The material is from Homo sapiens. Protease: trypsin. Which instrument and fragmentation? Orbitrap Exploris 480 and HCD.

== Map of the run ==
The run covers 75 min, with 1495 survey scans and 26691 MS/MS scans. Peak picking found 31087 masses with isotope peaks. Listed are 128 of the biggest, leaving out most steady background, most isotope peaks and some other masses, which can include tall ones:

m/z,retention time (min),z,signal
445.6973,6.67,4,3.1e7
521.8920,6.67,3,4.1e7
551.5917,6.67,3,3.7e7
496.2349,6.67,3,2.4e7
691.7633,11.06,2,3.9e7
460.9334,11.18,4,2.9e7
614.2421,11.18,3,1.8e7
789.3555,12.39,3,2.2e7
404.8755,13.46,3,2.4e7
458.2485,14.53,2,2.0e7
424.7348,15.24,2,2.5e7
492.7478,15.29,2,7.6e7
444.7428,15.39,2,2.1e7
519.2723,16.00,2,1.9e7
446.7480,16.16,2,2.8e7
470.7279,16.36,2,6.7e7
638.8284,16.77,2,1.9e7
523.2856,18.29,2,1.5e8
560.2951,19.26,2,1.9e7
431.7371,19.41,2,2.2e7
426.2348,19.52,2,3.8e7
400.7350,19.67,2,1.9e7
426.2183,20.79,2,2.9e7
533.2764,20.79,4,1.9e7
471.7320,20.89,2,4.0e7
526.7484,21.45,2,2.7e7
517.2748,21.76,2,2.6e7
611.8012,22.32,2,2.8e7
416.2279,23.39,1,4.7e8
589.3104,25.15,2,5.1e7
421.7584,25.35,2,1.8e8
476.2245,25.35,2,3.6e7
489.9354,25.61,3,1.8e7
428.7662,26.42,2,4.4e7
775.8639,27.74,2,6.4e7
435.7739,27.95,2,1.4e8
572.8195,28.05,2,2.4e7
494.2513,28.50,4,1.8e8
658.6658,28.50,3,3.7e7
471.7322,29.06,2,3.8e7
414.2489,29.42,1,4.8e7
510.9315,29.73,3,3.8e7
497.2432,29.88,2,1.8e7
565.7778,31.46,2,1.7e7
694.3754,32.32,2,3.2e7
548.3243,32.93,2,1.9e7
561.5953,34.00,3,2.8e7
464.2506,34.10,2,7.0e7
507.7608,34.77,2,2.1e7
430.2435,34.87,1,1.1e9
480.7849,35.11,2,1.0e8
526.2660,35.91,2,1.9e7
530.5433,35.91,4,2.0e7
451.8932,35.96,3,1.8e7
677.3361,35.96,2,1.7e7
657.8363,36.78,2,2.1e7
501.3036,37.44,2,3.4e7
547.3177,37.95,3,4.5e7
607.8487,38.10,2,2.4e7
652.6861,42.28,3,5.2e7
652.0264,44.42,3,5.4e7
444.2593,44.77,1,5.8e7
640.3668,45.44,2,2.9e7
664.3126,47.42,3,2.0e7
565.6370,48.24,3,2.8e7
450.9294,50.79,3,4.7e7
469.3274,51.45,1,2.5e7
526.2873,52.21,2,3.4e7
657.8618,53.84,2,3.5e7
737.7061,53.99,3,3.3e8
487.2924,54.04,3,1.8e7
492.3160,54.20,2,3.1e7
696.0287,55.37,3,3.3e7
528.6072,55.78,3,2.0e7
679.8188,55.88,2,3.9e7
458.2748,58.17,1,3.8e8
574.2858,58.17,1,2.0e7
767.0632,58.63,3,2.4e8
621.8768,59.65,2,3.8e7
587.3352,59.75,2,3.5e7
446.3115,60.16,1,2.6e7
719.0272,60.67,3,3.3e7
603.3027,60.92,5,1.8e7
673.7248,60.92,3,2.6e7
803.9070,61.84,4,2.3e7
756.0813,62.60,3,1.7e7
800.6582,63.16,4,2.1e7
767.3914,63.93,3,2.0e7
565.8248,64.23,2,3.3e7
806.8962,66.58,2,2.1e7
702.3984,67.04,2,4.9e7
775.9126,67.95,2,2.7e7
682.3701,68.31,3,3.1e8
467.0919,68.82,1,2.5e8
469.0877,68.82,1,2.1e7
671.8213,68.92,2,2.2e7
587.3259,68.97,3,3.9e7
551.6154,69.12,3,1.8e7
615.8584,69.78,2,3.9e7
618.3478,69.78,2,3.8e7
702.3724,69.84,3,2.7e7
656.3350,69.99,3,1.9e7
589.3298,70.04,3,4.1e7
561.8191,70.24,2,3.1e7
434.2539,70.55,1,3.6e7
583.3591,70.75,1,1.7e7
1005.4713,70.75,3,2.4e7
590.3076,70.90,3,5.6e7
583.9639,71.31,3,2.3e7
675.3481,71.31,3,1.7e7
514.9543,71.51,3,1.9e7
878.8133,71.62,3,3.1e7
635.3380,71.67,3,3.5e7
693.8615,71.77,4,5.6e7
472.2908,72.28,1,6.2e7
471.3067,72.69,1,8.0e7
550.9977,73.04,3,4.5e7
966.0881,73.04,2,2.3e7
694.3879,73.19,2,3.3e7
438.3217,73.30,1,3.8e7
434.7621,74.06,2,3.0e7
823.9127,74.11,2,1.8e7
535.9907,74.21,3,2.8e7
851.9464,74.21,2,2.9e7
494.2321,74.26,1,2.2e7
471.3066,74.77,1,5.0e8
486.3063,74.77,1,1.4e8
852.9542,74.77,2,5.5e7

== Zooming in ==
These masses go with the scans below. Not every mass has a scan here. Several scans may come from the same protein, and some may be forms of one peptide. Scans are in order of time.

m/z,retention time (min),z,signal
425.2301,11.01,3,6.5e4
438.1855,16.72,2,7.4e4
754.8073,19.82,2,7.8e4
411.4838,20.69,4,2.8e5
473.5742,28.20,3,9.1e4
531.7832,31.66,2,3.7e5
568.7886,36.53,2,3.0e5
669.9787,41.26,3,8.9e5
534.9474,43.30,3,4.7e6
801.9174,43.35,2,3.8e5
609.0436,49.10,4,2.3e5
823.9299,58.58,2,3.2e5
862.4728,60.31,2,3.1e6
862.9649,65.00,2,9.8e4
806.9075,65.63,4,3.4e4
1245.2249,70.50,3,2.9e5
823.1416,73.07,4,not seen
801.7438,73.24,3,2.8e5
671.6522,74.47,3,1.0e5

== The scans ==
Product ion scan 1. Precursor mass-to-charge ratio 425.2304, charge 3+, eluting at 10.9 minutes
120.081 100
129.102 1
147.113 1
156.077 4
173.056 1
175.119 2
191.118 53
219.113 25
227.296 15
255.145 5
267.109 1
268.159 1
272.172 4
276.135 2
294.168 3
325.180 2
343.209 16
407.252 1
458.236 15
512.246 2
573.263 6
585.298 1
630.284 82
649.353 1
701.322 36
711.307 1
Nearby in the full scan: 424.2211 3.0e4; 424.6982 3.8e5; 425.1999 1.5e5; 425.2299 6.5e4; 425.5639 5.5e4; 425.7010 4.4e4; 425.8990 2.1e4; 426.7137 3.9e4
Peak annotations: y1 (156.077), b2 (294.168), y4 (512.246), b5 2+ (325.180), b3 (407.252), b4 2+ (268.159), y2-NH3 (267.109), b5 (649.353)
Possible peptides:
#1 RHIQNIDIQH [probable, 90%]

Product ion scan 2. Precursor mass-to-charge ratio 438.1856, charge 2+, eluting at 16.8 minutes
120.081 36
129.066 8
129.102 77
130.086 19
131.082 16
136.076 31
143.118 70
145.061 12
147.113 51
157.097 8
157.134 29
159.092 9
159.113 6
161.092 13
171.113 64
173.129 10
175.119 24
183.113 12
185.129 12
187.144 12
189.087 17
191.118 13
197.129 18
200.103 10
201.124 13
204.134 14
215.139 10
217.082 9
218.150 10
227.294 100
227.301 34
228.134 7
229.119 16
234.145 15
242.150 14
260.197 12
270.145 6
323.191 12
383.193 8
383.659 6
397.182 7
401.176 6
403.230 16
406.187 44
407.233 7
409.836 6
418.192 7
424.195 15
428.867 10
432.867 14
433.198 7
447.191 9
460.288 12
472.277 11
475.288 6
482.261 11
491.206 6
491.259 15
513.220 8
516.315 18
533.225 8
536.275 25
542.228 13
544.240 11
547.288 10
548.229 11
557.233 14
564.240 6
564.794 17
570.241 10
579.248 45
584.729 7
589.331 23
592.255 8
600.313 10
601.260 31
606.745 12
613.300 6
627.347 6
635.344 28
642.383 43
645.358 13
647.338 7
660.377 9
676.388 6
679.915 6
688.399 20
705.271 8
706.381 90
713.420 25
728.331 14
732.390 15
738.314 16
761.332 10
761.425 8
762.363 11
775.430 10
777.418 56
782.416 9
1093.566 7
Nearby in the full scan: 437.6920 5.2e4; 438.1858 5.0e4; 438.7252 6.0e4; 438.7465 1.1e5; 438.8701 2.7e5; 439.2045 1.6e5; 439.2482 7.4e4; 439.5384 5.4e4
Peak annotations: y1-H2O (129.102), y1 (147.113), precursor-CH4SO 2+ (406.187), Imm-F (120.081), y1-NH3 (130.086), y2 (234.145), y6 (728.331), y4 (482.261), y5 (613.300)
Possible peptides:
#1 M[Oxidation]DMTFSK [probable, 90%]

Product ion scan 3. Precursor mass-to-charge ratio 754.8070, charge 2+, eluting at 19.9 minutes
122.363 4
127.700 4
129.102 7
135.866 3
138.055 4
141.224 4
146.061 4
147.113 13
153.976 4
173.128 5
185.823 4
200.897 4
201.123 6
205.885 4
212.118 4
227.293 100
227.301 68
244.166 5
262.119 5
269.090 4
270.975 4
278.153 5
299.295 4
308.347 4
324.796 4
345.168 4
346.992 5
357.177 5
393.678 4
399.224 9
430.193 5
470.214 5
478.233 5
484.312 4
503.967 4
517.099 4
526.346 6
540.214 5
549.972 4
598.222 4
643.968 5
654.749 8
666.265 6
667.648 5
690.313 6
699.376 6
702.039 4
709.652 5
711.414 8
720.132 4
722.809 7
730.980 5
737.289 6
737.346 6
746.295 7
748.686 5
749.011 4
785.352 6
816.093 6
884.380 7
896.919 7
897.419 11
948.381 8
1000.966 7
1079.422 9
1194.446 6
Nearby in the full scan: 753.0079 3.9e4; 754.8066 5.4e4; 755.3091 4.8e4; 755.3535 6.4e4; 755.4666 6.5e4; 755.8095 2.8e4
Peak annotations: y1 (147.113), y9 (1079.422), y11 2+ (654.749), precursor-NH3 2+ (746.295), precursor-CH4SO 2+ (722.809), y1-H2O (129.102), y10 (1194.446), b2 (201.123), y7 (785.352), b4 (430.193), y4 (478.233), a2 (173.128), y2 (278.153), y9 2+ (540.214)
Possible peptides:
#1 LSNDM[Oxidation]M[Oxidation]GSYAEMK [secure, 99%]

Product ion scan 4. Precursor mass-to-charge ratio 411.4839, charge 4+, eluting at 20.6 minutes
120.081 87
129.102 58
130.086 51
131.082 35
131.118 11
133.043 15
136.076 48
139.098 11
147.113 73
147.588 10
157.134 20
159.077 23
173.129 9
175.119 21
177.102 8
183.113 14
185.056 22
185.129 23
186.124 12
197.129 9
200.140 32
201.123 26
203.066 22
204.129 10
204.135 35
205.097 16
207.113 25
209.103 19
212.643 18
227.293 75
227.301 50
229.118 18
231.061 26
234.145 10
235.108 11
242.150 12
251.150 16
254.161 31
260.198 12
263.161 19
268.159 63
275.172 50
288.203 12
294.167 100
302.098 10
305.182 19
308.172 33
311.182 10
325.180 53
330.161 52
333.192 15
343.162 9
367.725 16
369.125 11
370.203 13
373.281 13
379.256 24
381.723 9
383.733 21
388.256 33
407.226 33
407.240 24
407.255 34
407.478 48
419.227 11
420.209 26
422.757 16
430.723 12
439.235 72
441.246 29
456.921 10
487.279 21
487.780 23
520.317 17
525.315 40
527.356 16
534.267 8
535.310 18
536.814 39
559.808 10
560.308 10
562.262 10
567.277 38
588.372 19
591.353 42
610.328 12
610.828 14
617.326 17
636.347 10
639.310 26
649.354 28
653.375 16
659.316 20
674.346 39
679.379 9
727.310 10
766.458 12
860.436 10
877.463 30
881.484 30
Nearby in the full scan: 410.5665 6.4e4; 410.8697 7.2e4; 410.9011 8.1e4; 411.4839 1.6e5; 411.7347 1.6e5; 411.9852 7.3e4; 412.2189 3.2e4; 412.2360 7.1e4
Against scan 1, this peptide measures about 369.24 Da heavier. The peaks in common include scan 1's b2, b3, b4 2+, b5 and b5 2+. Moved by the same mass: that scan's y1 to 525.315 (y5 here), y4 to 881.484 (y8 here).
Peak annotations: b2 (294.167), y1 (147.113), b7 2+ (439.235), b4 2+ (268.159), y1-H2O (129.102), b5 2+ (325.180), y1-NH3 (130.086), y3 (275.172), precursor-NH3 4+ isotope (407.478), y5 (525.315), y2 (204.135), b3 (407.255), y4 (388.256), precursor-NH3 4+ (407.226), y8 (881.484), b7 (877.463), y8 2+ (441.246), b5 (649.354), a3 (379.256), y7 2+ (383.733), y5 2+ (263.161), b4 (535.310), y6 (653.375), y11-NH3 2+ isotope (610.828), y7 (766.458), y11-NH3 2+ (610.328), internal LAG (242.150), b7-NH3 2+ (430.723), y2-H2O (186.124), b10 3+ (419.227), b11 3+ (456.921), y6-NH3 (636.347), b9 2+ isotope (560.308), b9 2+ (559.808), b3 2+ (204.129), b7-NH3 (860.436), b2 2+ (147.588), b6 2+ (381.723), internal NID (343.162)
Possible peptides:
#1 RHIQNIDIQHLAGK [secure, 99%]

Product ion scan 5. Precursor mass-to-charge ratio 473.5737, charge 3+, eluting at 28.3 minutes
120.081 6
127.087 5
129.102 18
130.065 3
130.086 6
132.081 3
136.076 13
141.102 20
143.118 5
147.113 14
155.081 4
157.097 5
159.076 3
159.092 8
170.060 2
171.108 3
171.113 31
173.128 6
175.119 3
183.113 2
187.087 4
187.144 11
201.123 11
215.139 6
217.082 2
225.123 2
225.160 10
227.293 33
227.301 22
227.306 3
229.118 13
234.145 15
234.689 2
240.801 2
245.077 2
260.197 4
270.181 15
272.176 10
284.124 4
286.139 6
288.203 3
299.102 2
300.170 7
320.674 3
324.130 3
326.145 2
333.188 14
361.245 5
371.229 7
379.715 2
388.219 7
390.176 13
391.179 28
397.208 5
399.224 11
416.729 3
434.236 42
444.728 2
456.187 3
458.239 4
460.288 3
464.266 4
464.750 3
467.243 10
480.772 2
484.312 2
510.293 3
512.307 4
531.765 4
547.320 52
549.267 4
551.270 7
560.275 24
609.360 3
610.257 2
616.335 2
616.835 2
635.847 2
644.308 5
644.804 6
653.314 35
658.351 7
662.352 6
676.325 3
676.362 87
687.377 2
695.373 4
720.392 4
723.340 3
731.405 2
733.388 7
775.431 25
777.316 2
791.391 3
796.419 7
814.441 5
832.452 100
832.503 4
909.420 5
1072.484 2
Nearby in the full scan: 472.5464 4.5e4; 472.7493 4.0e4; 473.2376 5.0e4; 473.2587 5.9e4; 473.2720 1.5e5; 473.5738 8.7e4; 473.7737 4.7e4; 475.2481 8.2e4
Peak annotations: y11 2+ (653.314), y10 2+ (560.275), y1-H2O (129.102), y2 (234.145), y1 (147.113), Imm-Y (136.076), y8 2+ (467.243), a2 (272.176), Imm-W (159.092), y7 (796.419), y10-H2O 2+ (551.270), b2 (300.170), y1-NH3 (130.086), y11-NH3 2+ (644.804), y11-H2O 2+ (644.308), y3 (397.208), b8 (909.420), y6 (695.373), y9 2+ (531.765), y8-H2O 2+ (458.239), internal GEH (324.130), y4 (510.293)
Possible peptides:
#1 LWGEHTGQLYSK [secure, 99%]

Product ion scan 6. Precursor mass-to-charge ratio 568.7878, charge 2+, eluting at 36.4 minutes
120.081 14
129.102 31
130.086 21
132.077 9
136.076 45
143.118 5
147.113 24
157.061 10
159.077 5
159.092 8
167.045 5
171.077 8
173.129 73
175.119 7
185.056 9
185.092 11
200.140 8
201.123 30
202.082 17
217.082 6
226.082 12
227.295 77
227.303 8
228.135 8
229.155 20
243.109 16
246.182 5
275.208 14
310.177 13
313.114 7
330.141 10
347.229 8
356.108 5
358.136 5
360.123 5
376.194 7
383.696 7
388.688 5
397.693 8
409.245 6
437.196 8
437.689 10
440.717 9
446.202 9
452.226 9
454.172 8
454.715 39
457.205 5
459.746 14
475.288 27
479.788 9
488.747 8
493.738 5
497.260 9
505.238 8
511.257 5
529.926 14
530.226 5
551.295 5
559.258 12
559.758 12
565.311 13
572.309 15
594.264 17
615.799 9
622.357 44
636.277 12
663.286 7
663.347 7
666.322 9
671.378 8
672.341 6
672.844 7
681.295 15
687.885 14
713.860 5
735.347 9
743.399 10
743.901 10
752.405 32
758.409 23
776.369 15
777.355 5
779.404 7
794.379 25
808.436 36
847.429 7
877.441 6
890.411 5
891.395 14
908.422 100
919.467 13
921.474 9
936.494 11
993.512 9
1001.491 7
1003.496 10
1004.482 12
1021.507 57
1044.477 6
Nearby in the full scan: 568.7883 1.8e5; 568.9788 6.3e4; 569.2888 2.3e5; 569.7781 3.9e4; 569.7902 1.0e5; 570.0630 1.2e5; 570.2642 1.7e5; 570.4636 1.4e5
Peak annotations: b8 (908.422), b9 (1021.507), b8 2+ (454.715), b7 (794.379), y2 (229.155), b5 (594.264), b2 (243.109), b7-H2O (776.369), b6 (681.295), b8-NH3 (891.395), b9-NH3 (1004.482), b2-NH3 (226.082), a3 (330.141), b9-H2O (1003.496), a9 (993.512), b8-NH3 2+ (446.202), internal HSIN (452.226), b7 2+ (397.693), y6-NH3 (663.347), b6-H2O (663.286), y8-NH3 (877.441), b7-NH3 (777.355), b4 (457.205), b9 2+ (511.257), b8-H2O (890.411), b3 (358.136), b7-H2O 2+ (388.688)
Possible peptides:
#1 NQDVHSINLP [secure, 99%]

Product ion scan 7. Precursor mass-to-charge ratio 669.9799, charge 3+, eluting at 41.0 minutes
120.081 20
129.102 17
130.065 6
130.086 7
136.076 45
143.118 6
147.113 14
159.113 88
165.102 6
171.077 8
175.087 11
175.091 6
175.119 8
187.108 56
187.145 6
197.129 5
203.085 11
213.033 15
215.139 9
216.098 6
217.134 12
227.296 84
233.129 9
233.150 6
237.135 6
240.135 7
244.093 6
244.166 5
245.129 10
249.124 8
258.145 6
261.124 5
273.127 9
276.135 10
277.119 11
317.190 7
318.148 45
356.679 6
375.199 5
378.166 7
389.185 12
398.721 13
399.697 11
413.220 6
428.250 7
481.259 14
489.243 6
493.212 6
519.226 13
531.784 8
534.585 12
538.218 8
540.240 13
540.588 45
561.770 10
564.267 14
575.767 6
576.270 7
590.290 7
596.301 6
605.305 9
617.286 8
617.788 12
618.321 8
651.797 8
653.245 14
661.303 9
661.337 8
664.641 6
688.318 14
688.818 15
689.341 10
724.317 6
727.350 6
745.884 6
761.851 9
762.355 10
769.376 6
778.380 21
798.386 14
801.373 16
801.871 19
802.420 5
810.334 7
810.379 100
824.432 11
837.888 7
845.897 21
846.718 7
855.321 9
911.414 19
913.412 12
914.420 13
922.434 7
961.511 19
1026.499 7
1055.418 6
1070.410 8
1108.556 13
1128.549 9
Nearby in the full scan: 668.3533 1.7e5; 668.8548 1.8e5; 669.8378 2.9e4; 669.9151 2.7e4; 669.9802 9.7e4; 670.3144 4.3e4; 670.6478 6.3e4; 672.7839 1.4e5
Peak annotations: y15 2+ (810.379), a2 (159.113), b2 (187.108), b3 (318.148), y15-CH4SO 2+ (778.380), Imm-F (120.081), y17 2+ (911.414), y15-NH3 2+ (801.871), y1-H2O (129.102), y15-H2O 2+ (801.373), y13 2+ isotope (688.818), y1 (147.113), y16 3+ (564.267), y13 2+ (688.318), y8 (798.386), y9 isotope (914.420), y9 (913.412), b4 (389.185), y8 2+ (399.697), y14 2+ isotope (762.355), y14 2+ (761.851), y1-NH3 (130.086), y10 (1026.499), y6 (590.290), internal PFTM[Oxidation] (493.212), y7 (727.350), y5 (489.243), y4 (375.199)
Possible peptides:
#1 SVMAPFTM[Oxidation]TIDAHTNGNGK [secure, 99%]

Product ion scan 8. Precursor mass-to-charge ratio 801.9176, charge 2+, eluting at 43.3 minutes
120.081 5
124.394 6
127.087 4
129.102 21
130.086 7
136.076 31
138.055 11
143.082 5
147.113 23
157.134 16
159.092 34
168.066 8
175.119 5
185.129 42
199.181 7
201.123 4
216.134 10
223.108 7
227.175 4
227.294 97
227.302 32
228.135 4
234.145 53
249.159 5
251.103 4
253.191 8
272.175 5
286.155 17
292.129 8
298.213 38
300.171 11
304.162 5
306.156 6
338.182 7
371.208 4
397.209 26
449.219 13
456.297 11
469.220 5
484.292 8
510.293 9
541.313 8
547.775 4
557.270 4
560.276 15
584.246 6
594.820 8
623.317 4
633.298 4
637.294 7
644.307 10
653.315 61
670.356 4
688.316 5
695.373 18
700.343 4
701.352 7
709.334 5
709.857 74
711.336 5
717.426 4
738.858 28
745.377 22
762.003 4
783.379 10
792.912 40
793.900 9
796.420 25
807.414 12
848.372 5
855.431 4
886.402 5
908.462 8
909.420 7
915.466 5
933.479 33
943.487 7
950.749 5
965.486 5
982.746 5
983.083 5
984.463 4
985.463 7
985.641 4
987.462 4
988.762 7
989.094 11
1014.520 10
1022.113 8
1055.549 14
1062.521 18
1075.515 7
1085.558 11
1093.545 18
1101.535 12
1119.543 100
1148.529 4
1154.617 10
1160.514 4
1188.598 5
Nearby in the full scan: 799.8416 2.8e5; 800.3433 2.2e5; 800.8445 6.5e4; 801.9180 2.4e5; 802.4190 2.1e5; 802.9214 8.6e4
Against scan 5, the neutral mass is about 184.12 Da heavier. The peaks in common include scan 5's y1, y2, y3, y4, y6, y7, y10 2+ and y11 2+. Moved by the same mass: that scan's b2 to 484.292 (b4 here), b8 to 1093.545 (b10 here).
Peak annotations: y10 (1119.543), y12 2+ (709.857), y11 2+ (653.315), y2 (234.145), b2 (185.129), precursor-H2O 2+ (792.912), b3 (298.213), Imm-W (159.092), y8 (933.479), Imm-Y (136.076), y3 (397.209), y7 (796.420), y1 (147.113), y13 2+ (745.377), y1-H2O (129.102), b10 (1093.545), y6 (695.373), y9 (1062.521), a2 (157.134), y10 2+ (560.276), y10-H2O (1101.535), b7 (807.414), a4 (456.297), internal LW (300.171), y11-H2O 2+ (644.307), y2-H2O (216.134), y4 (510.293), b4 (484.292), b5 (541.313), b8 (908.462), internal YS-CO (223.108), y1-NH3 (130.086), y8-H2O (915.466), b9 (965.486), internal LW-CO (272.175), internal YS (251.103), b6 (670.356), internal ALW (371.208)
Possible peptides:
#1 LALWGEHTGQLYSK [secure, 99%]

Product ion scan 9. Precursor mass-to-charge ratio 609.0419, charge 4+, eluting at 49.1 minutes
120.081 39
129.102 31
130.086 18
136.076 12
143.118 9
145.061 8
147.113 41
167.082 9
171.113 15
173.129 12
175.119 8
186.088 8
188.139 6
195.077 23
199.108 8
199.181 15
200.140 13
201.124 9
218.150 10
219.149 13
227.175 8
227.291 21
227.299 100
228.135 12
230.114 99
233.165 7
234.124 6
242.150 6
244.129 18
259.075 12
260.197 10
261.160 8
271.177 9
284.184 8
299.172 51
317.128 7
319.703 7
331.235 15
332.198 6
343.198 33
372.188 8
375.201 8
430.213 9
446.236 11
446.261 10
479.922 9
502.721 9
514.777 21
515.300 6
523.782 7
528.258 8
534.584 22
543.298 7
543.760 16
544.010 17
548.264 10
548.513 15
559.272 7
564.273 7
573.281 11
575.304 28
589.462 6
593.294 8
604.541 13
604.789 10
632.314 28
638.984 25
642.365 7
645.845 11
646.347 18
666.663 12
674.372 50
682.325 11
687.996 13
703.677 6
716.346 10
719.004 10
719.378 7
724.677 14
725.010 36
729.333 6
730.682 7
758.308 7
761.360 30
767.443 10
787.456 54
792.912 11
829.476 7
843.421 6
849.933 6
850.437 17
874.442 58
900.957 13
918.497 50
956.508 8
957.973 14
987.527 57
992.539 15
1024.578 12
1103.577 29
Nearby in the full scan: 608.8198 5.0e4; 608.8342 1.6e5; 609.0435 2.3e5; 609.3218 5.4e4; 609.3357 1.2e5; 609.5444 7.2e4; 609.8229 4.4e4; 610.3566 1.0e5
Peak annotations: y1 (147.113), Imm-F (120.081), y1-H2O (129.102), y17 3+ (638.984), b3 (244.129), y12 2+ isotope (646.347), y1-NH3 (130.086), y3 (331.235), y19 4+ isotope (548.513), y17 2+ (957.973), y18 3+ (687.996), precursor-H2O 4+ (604.541), y16 2+ (900.957), y10 (1024.578), y12 2+ (645.845), y14 2+ (792.912), y7 (767.443), y19 4+ (548.264), y2 (260.197), precursor-NH3 4+ (604.789), y13 3+ (479.922), b4 (372.188), y5 2+ (284.184), b2 (145.061), y13 2+ (719.378), y6 2+ (319.703), y19 3+ (730.682)
Possible peptides:
#1 SGVQM[Oxidation]NTN[Deamidated]FFHESGLEAHVALK [favoured, 65%]
#2 SGVQM[Oxidation]N[Deamidated]TNFFHESGLEAHVALK [outside chance, 30%]
Too few site-determining ions to place the modification firmly.

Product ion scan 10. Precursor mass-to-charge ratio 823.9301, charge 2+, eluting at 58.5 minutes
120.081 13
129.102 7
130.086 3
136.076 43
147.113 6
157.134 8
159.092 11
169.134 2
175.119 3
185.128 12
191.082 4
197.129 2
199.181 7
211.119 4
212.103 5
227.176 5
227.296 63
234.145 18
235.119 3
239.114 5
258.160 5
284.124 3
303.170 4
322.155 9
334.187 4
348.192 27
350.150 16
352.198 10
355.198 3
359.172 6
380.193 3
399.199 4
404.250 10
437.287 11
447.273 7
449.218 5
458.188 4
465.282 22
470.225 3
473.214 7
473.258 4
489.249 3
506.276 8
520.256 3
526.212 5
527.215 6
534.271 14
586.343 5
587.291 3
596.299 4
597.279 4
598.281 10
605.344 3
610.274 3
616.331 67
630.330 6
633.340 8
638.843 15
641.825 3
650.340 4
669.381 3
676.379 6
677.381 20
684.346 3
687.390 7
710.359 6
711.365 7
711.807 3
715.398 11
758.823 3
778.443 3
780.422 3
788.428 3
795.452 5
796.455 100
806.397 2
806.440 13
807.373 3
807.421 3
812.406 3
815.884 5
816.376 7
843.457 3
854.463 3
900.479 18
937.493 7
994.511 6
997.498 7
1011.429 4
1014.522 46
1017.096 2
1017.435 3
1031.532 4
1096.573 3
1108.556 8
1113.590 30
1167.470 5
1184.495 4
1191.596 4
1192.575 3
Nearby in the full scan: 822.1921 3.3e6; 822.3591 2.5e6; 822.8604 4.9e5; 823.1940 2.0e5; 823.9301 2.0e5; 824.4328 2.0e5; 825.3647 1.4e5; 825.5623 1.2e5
Peak annotations: nothing assigned
Possible peptides: not identified

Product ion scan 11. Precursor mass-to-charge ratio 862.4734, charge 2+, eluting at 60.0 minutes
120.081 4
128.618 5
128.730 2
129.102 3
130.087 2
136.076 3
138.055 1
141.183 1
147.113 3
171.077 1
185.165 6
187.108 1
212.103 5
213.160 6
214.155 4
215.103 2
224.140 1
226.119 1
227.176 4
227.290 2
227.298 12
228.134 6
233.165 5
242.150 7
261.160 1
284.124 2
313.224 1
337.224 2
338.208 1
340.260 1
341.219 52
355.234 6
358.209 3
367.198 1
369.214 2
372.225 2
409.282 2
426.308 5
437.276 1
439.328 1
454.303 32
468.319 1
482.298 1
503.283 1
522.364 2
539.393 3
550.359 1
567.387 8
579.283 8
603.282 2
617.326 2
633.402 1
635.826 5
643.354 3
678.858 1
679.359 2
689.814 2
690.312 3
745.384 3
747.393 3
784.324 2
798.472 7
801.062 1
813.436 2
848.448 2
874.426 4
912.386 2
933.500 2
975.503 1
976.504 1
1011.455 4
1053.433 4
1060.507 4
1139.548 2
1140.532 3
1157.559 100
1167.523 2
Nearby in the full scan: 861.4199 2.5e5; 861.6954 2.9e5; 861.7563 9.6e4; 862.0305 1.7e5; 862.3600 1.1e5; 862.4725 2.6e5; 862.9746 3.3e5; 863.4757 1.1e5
Peak annotations: y9 (1157.559), b3 (341.219), b4 (454.303), b5 (567.387), y9 2+ (579.283), internal QI (242.150), b2 (213.160), internal VQ (228.134), internal QIL (355.234), a2 (185.165), y10 2+ (635.826), a4 (426.308), y8 (1060.507), internal IL (227.176), y7 (874.426), internal QI-CO (214.155), y9-NH3 (1140.532), y12-H2O 2+ (747.393), y6 (745.384), a5 (539.393), y1 (147.113), y1-H2O (129.102), y5 (617.326), internal PWEQNE (784.324), y9-H2O (1139.548), y1-NH3 (130.087), b5-NH3 (550.359), a3 (313.224), b4-NH3 (437.276), y4 (503.283)
Possible peptides:
#1 IVQILPWEQNEQVK [secure, 99%]

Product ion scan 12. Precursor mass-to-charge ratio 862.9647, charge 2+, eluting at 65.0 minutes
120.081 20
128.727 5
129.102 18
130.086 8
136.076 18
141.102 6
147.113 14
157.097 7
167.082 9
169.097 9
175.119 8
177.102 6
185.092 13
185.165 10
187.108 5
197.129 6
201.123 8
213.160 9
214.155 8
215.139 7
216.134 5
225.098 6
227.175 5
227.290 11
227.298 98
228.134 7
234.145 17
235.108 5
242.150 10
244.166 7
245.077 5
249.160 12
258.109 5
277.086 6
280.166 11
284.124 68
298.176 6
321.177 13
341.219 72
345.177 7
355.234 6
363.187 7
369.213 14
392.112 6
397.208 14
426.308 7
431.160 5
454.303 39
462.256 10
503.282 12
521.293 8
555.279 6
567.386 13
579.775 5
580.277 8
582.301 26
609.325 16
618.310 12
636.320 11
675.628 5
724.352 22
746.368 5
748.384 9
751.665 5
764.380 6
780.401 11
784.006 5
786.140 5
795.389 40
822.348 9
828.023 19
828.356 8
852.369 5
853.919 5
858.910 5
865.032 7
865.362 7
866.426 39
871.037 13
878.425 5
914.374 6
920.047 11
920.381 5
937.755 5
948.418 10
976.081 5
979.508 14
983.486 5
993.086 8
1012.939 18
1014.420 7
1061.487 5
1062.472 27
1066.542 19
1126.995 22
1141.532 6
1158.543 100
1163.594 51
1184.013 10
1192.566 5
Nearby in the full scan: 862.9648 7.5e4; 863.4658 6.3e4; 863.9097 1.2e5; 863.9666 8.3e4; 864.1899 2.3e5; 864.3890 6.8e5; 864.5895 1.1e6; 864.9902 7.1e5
Against scan 11, this peptide measures about 0.98 Da heavier. Recurring here: scan 11's b2, b3, b4, b5, y1 and y4. Shifted by that mass, divided by the ion's charge: that scan's y5 to 618.310, y6 to 746.368, y8 to 1061.487, y9 to 1158.543, y9 2+ to 579.775.
Peak annotations: y9 (1158.543), b3 (341.219), b4 (454.303), y1-H2O (129.102), y1 (147.113), b5 (567.386), y5 (618.310), y4 (503.282), y10 2+ (636.320), a2 (185.165), b2 (213.160), y1-NH3 (130.086), a4 (426.308), internal QIL (355.234), y8 (1061.487), y9 2+ (579.775), y6 (746.368)
Possible peptides:
#1 IVQILPWEQN[Deamidated]EQVK [probable, 95%]

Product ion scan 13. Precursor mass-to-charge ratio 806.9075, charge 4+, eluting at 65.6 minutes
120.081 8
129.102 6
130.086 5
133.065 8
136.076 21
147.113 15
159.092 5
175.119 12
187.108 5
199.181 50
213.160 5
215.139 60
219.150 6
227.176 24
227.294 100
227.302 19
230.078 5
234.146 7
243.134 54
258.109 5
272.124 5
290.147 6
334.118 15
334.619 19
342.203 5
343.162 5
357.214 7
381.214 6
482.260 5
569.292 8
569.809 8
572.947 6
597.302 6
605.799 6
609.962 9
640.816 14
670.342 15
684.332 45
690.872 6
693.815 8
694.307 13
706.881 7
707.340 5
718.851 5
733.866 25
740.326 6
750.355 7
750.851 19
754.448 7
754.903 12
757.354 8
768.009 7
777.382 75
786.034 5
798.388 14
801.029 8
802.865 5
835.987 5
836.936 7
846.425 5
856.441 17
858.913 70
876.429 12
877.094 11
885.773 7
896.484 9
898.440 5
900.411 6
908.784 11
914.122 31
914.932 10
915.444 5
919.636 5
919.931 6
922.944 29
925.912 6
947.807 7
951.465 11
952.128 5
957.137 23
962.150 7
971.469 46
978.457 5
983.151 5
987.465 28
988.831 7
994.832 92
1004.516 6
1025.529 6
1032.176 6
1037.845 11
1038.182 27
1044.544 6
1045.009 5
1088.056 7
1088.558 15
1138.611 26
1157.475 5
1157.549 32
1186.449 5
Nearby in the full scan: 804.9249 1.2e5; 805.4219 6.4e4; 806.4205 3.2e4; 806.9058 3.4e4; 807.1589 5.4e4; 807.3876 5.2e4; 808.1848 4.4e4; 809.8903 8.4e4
Peak annotations: y25 3+ (994.832), y13 2+ (777.382), y14 2+ (858.913), a2 (215.139), b2 (243.134), y11 2+ (684.332), y23 3+ (914.122), y15 2+ (922.944), y16 2+ (987.465), y26 3+ isotope (1038.182), b10 (1138.611), y12 2+ (733.866), y24 3+ (957.137), Imm-Y (136.076), y10 2+ (640.816), y1 (175.119), y22 3+ (876.429), b13 2+ (754.903), y26 3+ (1037.845), b10 2+ (569.809), b6 (754.448), y2 (290.147), b12 2+ (690.872), y14 3+ (572.947), internal SV (187.108), internal EQ (258.109), y16-H2O 2+ (978.457)
Possible peptides:
#1 LELELRPTGEIEQYSVSATYELQREDR [secure, 99%]

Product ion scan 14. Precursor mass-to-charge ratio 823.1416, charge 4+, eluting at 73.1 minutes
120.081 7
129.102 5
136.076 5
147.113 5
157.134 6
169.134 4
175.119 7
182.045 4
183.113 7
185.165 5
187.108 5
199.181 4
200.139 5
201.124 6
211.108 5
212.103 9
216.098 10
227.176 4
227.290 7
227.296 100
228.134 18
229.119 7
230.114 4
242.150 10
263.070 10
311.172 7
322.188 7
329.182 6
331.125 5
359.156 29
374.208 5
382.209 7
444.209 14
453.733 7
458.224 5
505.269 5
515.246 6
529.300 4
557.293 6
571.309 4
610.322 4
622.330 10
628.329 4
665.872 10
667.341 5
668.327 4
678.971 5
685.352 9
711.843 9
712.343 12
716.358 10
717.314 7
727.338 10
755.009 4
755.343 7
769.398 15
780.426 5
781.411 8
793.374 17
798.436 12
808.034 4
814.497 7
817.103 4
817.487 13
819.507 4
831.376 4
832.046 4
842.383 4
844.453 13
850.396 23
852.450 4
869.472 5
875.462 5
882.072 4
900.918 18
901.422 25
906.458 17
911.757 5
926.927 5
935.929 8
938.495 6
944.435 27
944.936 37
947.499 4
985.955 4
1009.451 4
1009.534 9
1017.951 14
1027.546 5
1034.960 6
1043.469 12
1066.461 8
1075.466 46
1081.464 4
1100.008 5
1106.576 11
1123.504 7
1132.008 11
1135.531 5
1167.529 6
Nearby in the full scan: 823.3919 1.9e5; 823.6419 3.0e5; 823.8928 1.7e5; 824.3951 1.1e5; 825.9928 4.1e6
Peak annotations: y18 2+ (1075.466), y16 2+ isotope (944.936), y16 2+ (944.435), y15 2+ isotope (901.422), y14 2+ (850.396), y15 2+ (900.918), b2 (228.134), y13 2+ (793.374), y7 (906.458), y6 (769.398), b4 (444.209), y17 2+ (1017.951), b8 (798.436), y12 2+ isotope (712.343), y18-CH4SO 2+ (1043.469), y19 2+ (1132.008), y9 (1106.576), internal NT (216.098), y5 (622.330), internal DM[Oxidation] (263.070), internal IAG (242.150), b11-H2O (1009.534), y12 2+ (711.843), internal ASA-H2O (212.103), b7 (685.352), y18-H2O 2+ (1066.461), b8-NH3 (781.411), y16-NH3 2+ (935.929), y19 3+ isotope (755.343), b3-H2O (311.172), y1 (175.119), y2 (322.188), Imm-F (120.081), y19-NH3 2+ (1123.504), internal DI (229.119), y7 2+ (453.733), internal SL-H2O (183.113), y18 3+ (717.314), b3 (329.182), b5 (557.293), y20 2+ (1167.529), b10-H2O (938.495), internal SL (201.124), b2-NH3 (211.108), Imm-Y (136.076), b9 (869.472), y25 3+ (911.757), internal NTD (331.125), b7-H2O (667.341), b11 (1027.546), y17 3+ (678.971), b8-H2O (780.426), y20-CH4SO 2+ (1135.531), y19-CH4SO 2+ (1100.008), a2 (200.139), internal ASA (230.114), y22 3+ (831.376), b9-NH3 (852.450), b7-NH3 (668.327), b6-H2O (610.322), a5 (529.300), b6 (628.329), y17-CH4SO 2+ (985.955), y19 3+ (755.009)
Possible peptides:
#1 LNTDIAGLASAIDM[Oxidation]STNYNSDSLHFSNVFR [secure, 99%]

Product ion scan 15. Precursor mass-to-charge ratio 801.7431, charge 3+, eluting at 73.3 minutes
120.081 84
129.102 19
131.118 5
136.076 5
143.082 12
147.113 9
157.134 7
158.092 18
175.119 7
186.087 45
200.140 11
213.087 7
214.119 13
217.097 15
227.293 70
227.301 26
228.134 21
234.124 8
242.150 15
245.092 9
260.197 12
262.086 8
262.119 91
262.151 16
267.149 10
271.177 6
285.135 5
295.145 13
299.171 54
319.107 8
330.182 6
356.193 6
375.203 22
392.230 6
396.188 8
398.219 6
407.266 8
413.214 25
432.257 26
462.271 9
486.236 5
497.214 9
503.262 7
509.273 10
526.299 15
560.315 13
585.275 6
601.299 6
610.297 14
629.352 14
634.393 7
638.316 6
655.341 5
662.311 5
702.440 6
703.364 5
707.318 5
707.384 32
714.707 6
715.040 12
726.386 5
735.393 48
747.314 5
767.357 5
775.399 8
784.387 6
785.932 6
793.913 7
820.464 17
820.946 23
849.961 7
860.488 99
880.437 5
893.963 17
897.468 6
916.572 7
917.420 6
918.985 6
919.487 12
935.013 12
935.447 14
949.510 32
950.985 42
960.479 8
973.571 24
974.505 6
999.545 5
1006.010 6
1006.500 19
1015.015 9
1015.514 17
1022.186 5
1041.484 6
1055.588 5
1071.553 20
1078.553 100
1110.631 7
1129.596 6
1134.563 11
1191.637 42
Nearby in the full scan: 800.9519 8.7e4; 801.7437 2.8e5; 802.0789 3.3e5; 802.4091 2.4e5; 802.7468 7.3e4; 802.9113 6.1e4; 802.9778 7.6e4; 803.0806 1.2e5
Peak annotations: y7 (860.488), b2 (262.119), Imm-F (120.081), y12 2+ (735.393), y16 2+ (950.985), y8 (973.571), b3 (375.203), y18 2+ (1071.553), y17-NH3 2+ (1006.500), y1-H2O (129.102), y17 2+ isotope (1015.514), y15 2+ (893.963), y10 2+ (629.352), internal PDFHI (610.297), y16-CH4SO 2+ isotope (919.487), y18 3+ isotope (715.040), y2 (260.197), y1 (147.113), b2-NH3 (245.092), internal PDFH (497.214), y17 2+ (1015.015), a2 (234.124), y3 (407.266), internal NM[Oxidation]G (319.107), b4 (503.262), y9 (1110.631), y5 (634.393), internal NLQ (356.193), y16-CH4SO 2+ (918.985), y17-H2O 2+ (1006.010), internal FHI (398.219), b8-NH3 (917.420), y18 3+ (714.707), internal PENLF (601.299), b4-NH3 (486.236), b6-NH3 (747.314), b12-NH3 2+ (707.318), y12-H2O 2+ (726.386)
Possible peptides:
#1 FNLQNM[Oxidation]GLPDFHIPENLFLK [secure, 99%]

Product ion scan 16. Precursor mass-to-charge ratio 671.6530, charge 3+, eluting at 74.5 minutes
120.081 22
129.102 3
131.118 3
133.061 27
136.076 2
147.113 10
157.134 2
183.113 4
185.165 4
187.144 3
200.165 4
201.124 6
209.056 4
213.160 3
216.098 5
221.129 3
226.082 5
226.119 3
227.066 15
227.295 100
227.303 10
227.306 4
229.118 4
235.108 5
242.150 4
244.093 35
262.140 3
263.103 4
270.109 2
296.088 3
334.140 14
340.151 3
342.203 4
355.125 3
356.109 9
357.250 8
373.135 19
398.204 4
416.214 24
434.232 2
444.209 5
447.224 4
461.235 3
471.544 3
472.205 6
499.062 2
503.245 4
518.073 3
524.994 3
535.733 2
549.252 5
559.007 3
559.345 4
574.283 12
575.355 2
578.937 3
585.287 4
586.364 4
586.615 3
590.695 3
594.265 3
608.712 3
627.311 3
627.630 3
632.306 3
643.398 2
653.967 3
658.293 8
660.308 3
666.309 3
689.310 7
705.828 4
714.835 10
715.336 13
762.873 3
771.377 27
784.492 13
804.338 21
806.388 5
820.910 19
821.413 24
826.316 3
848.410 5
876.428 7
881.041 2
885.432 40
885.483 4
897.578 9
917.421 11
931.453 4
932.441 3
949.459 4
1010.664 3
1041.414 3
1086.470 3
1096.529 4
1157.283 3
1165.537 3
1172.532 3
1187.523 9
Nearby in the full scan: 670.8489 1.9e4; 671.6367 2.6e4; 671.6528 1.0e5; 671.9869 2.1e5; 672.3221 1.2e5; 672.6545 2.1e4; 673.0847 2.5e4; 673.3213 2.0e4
Peak annotations: nothing assigned
Possible peptides: no peptide assigned

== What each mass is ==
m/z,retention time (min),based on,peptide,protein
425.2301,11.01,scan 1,RHIQNIDIQH,APOB
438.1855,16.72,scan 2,M[Oxidation]DMTFSK,APOB
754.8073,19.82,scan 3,LSNDM[Oxidation]M[Oxidation]GSYAEMK,APOB
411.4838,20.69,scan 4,RHIQNIDIQHLAGK,APOB
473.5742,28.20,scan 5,LWGEHTGQLYSK,APOB
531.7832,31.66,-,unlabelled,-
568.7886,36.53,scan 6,NQDVHSINLP,APOB
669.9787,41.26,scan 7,SVMAPFTM[Oxidation]TIDAHTNGNGK,APOB
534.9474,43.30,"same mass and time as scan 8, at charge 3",LALWGEHTGQLYSK,APOB
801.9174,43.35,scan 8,LALWGEHTGQLYSK,APOB
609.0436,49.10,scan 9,SGVQM[Oxidation]NTN[Deamidated]FFHESGLEAHVALK (site uncertain),APOB
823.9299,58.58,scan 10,unlabelled,-
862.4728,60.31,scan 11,IVQILPWEQNEQVK,APOB
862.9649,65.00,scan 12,IVQILPWEQN[Deamidated]EQVK,APOB
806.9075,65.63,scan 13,LELELRPTGEIEQYSVSATYELQREDR,APOB
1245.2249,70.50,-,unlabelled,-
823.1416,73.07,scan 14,LNTDIAGLASAIDM[Oxidation]STNYNSDSLHFSNVFR,APOB
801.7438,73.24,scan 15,FNLQNM[Oxidation]GLPDFHIPENLFLK,APOB
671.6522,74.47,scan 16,unlabelled,-

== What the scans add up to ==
- Scans 1, 2, 3, 4, 5, 6, 7, 8, 9, 11, 12, 13, 14 and 15: 13 peptides of Apolipoprotein B-100 (APOB, P04114). These scans cover residues 577-590, 897-918, 1001-1027, 1261-1280, 1587-1593, 1738-1750, 1868-1930, 2063-2072 and 2271-2284 of its 4563 residues.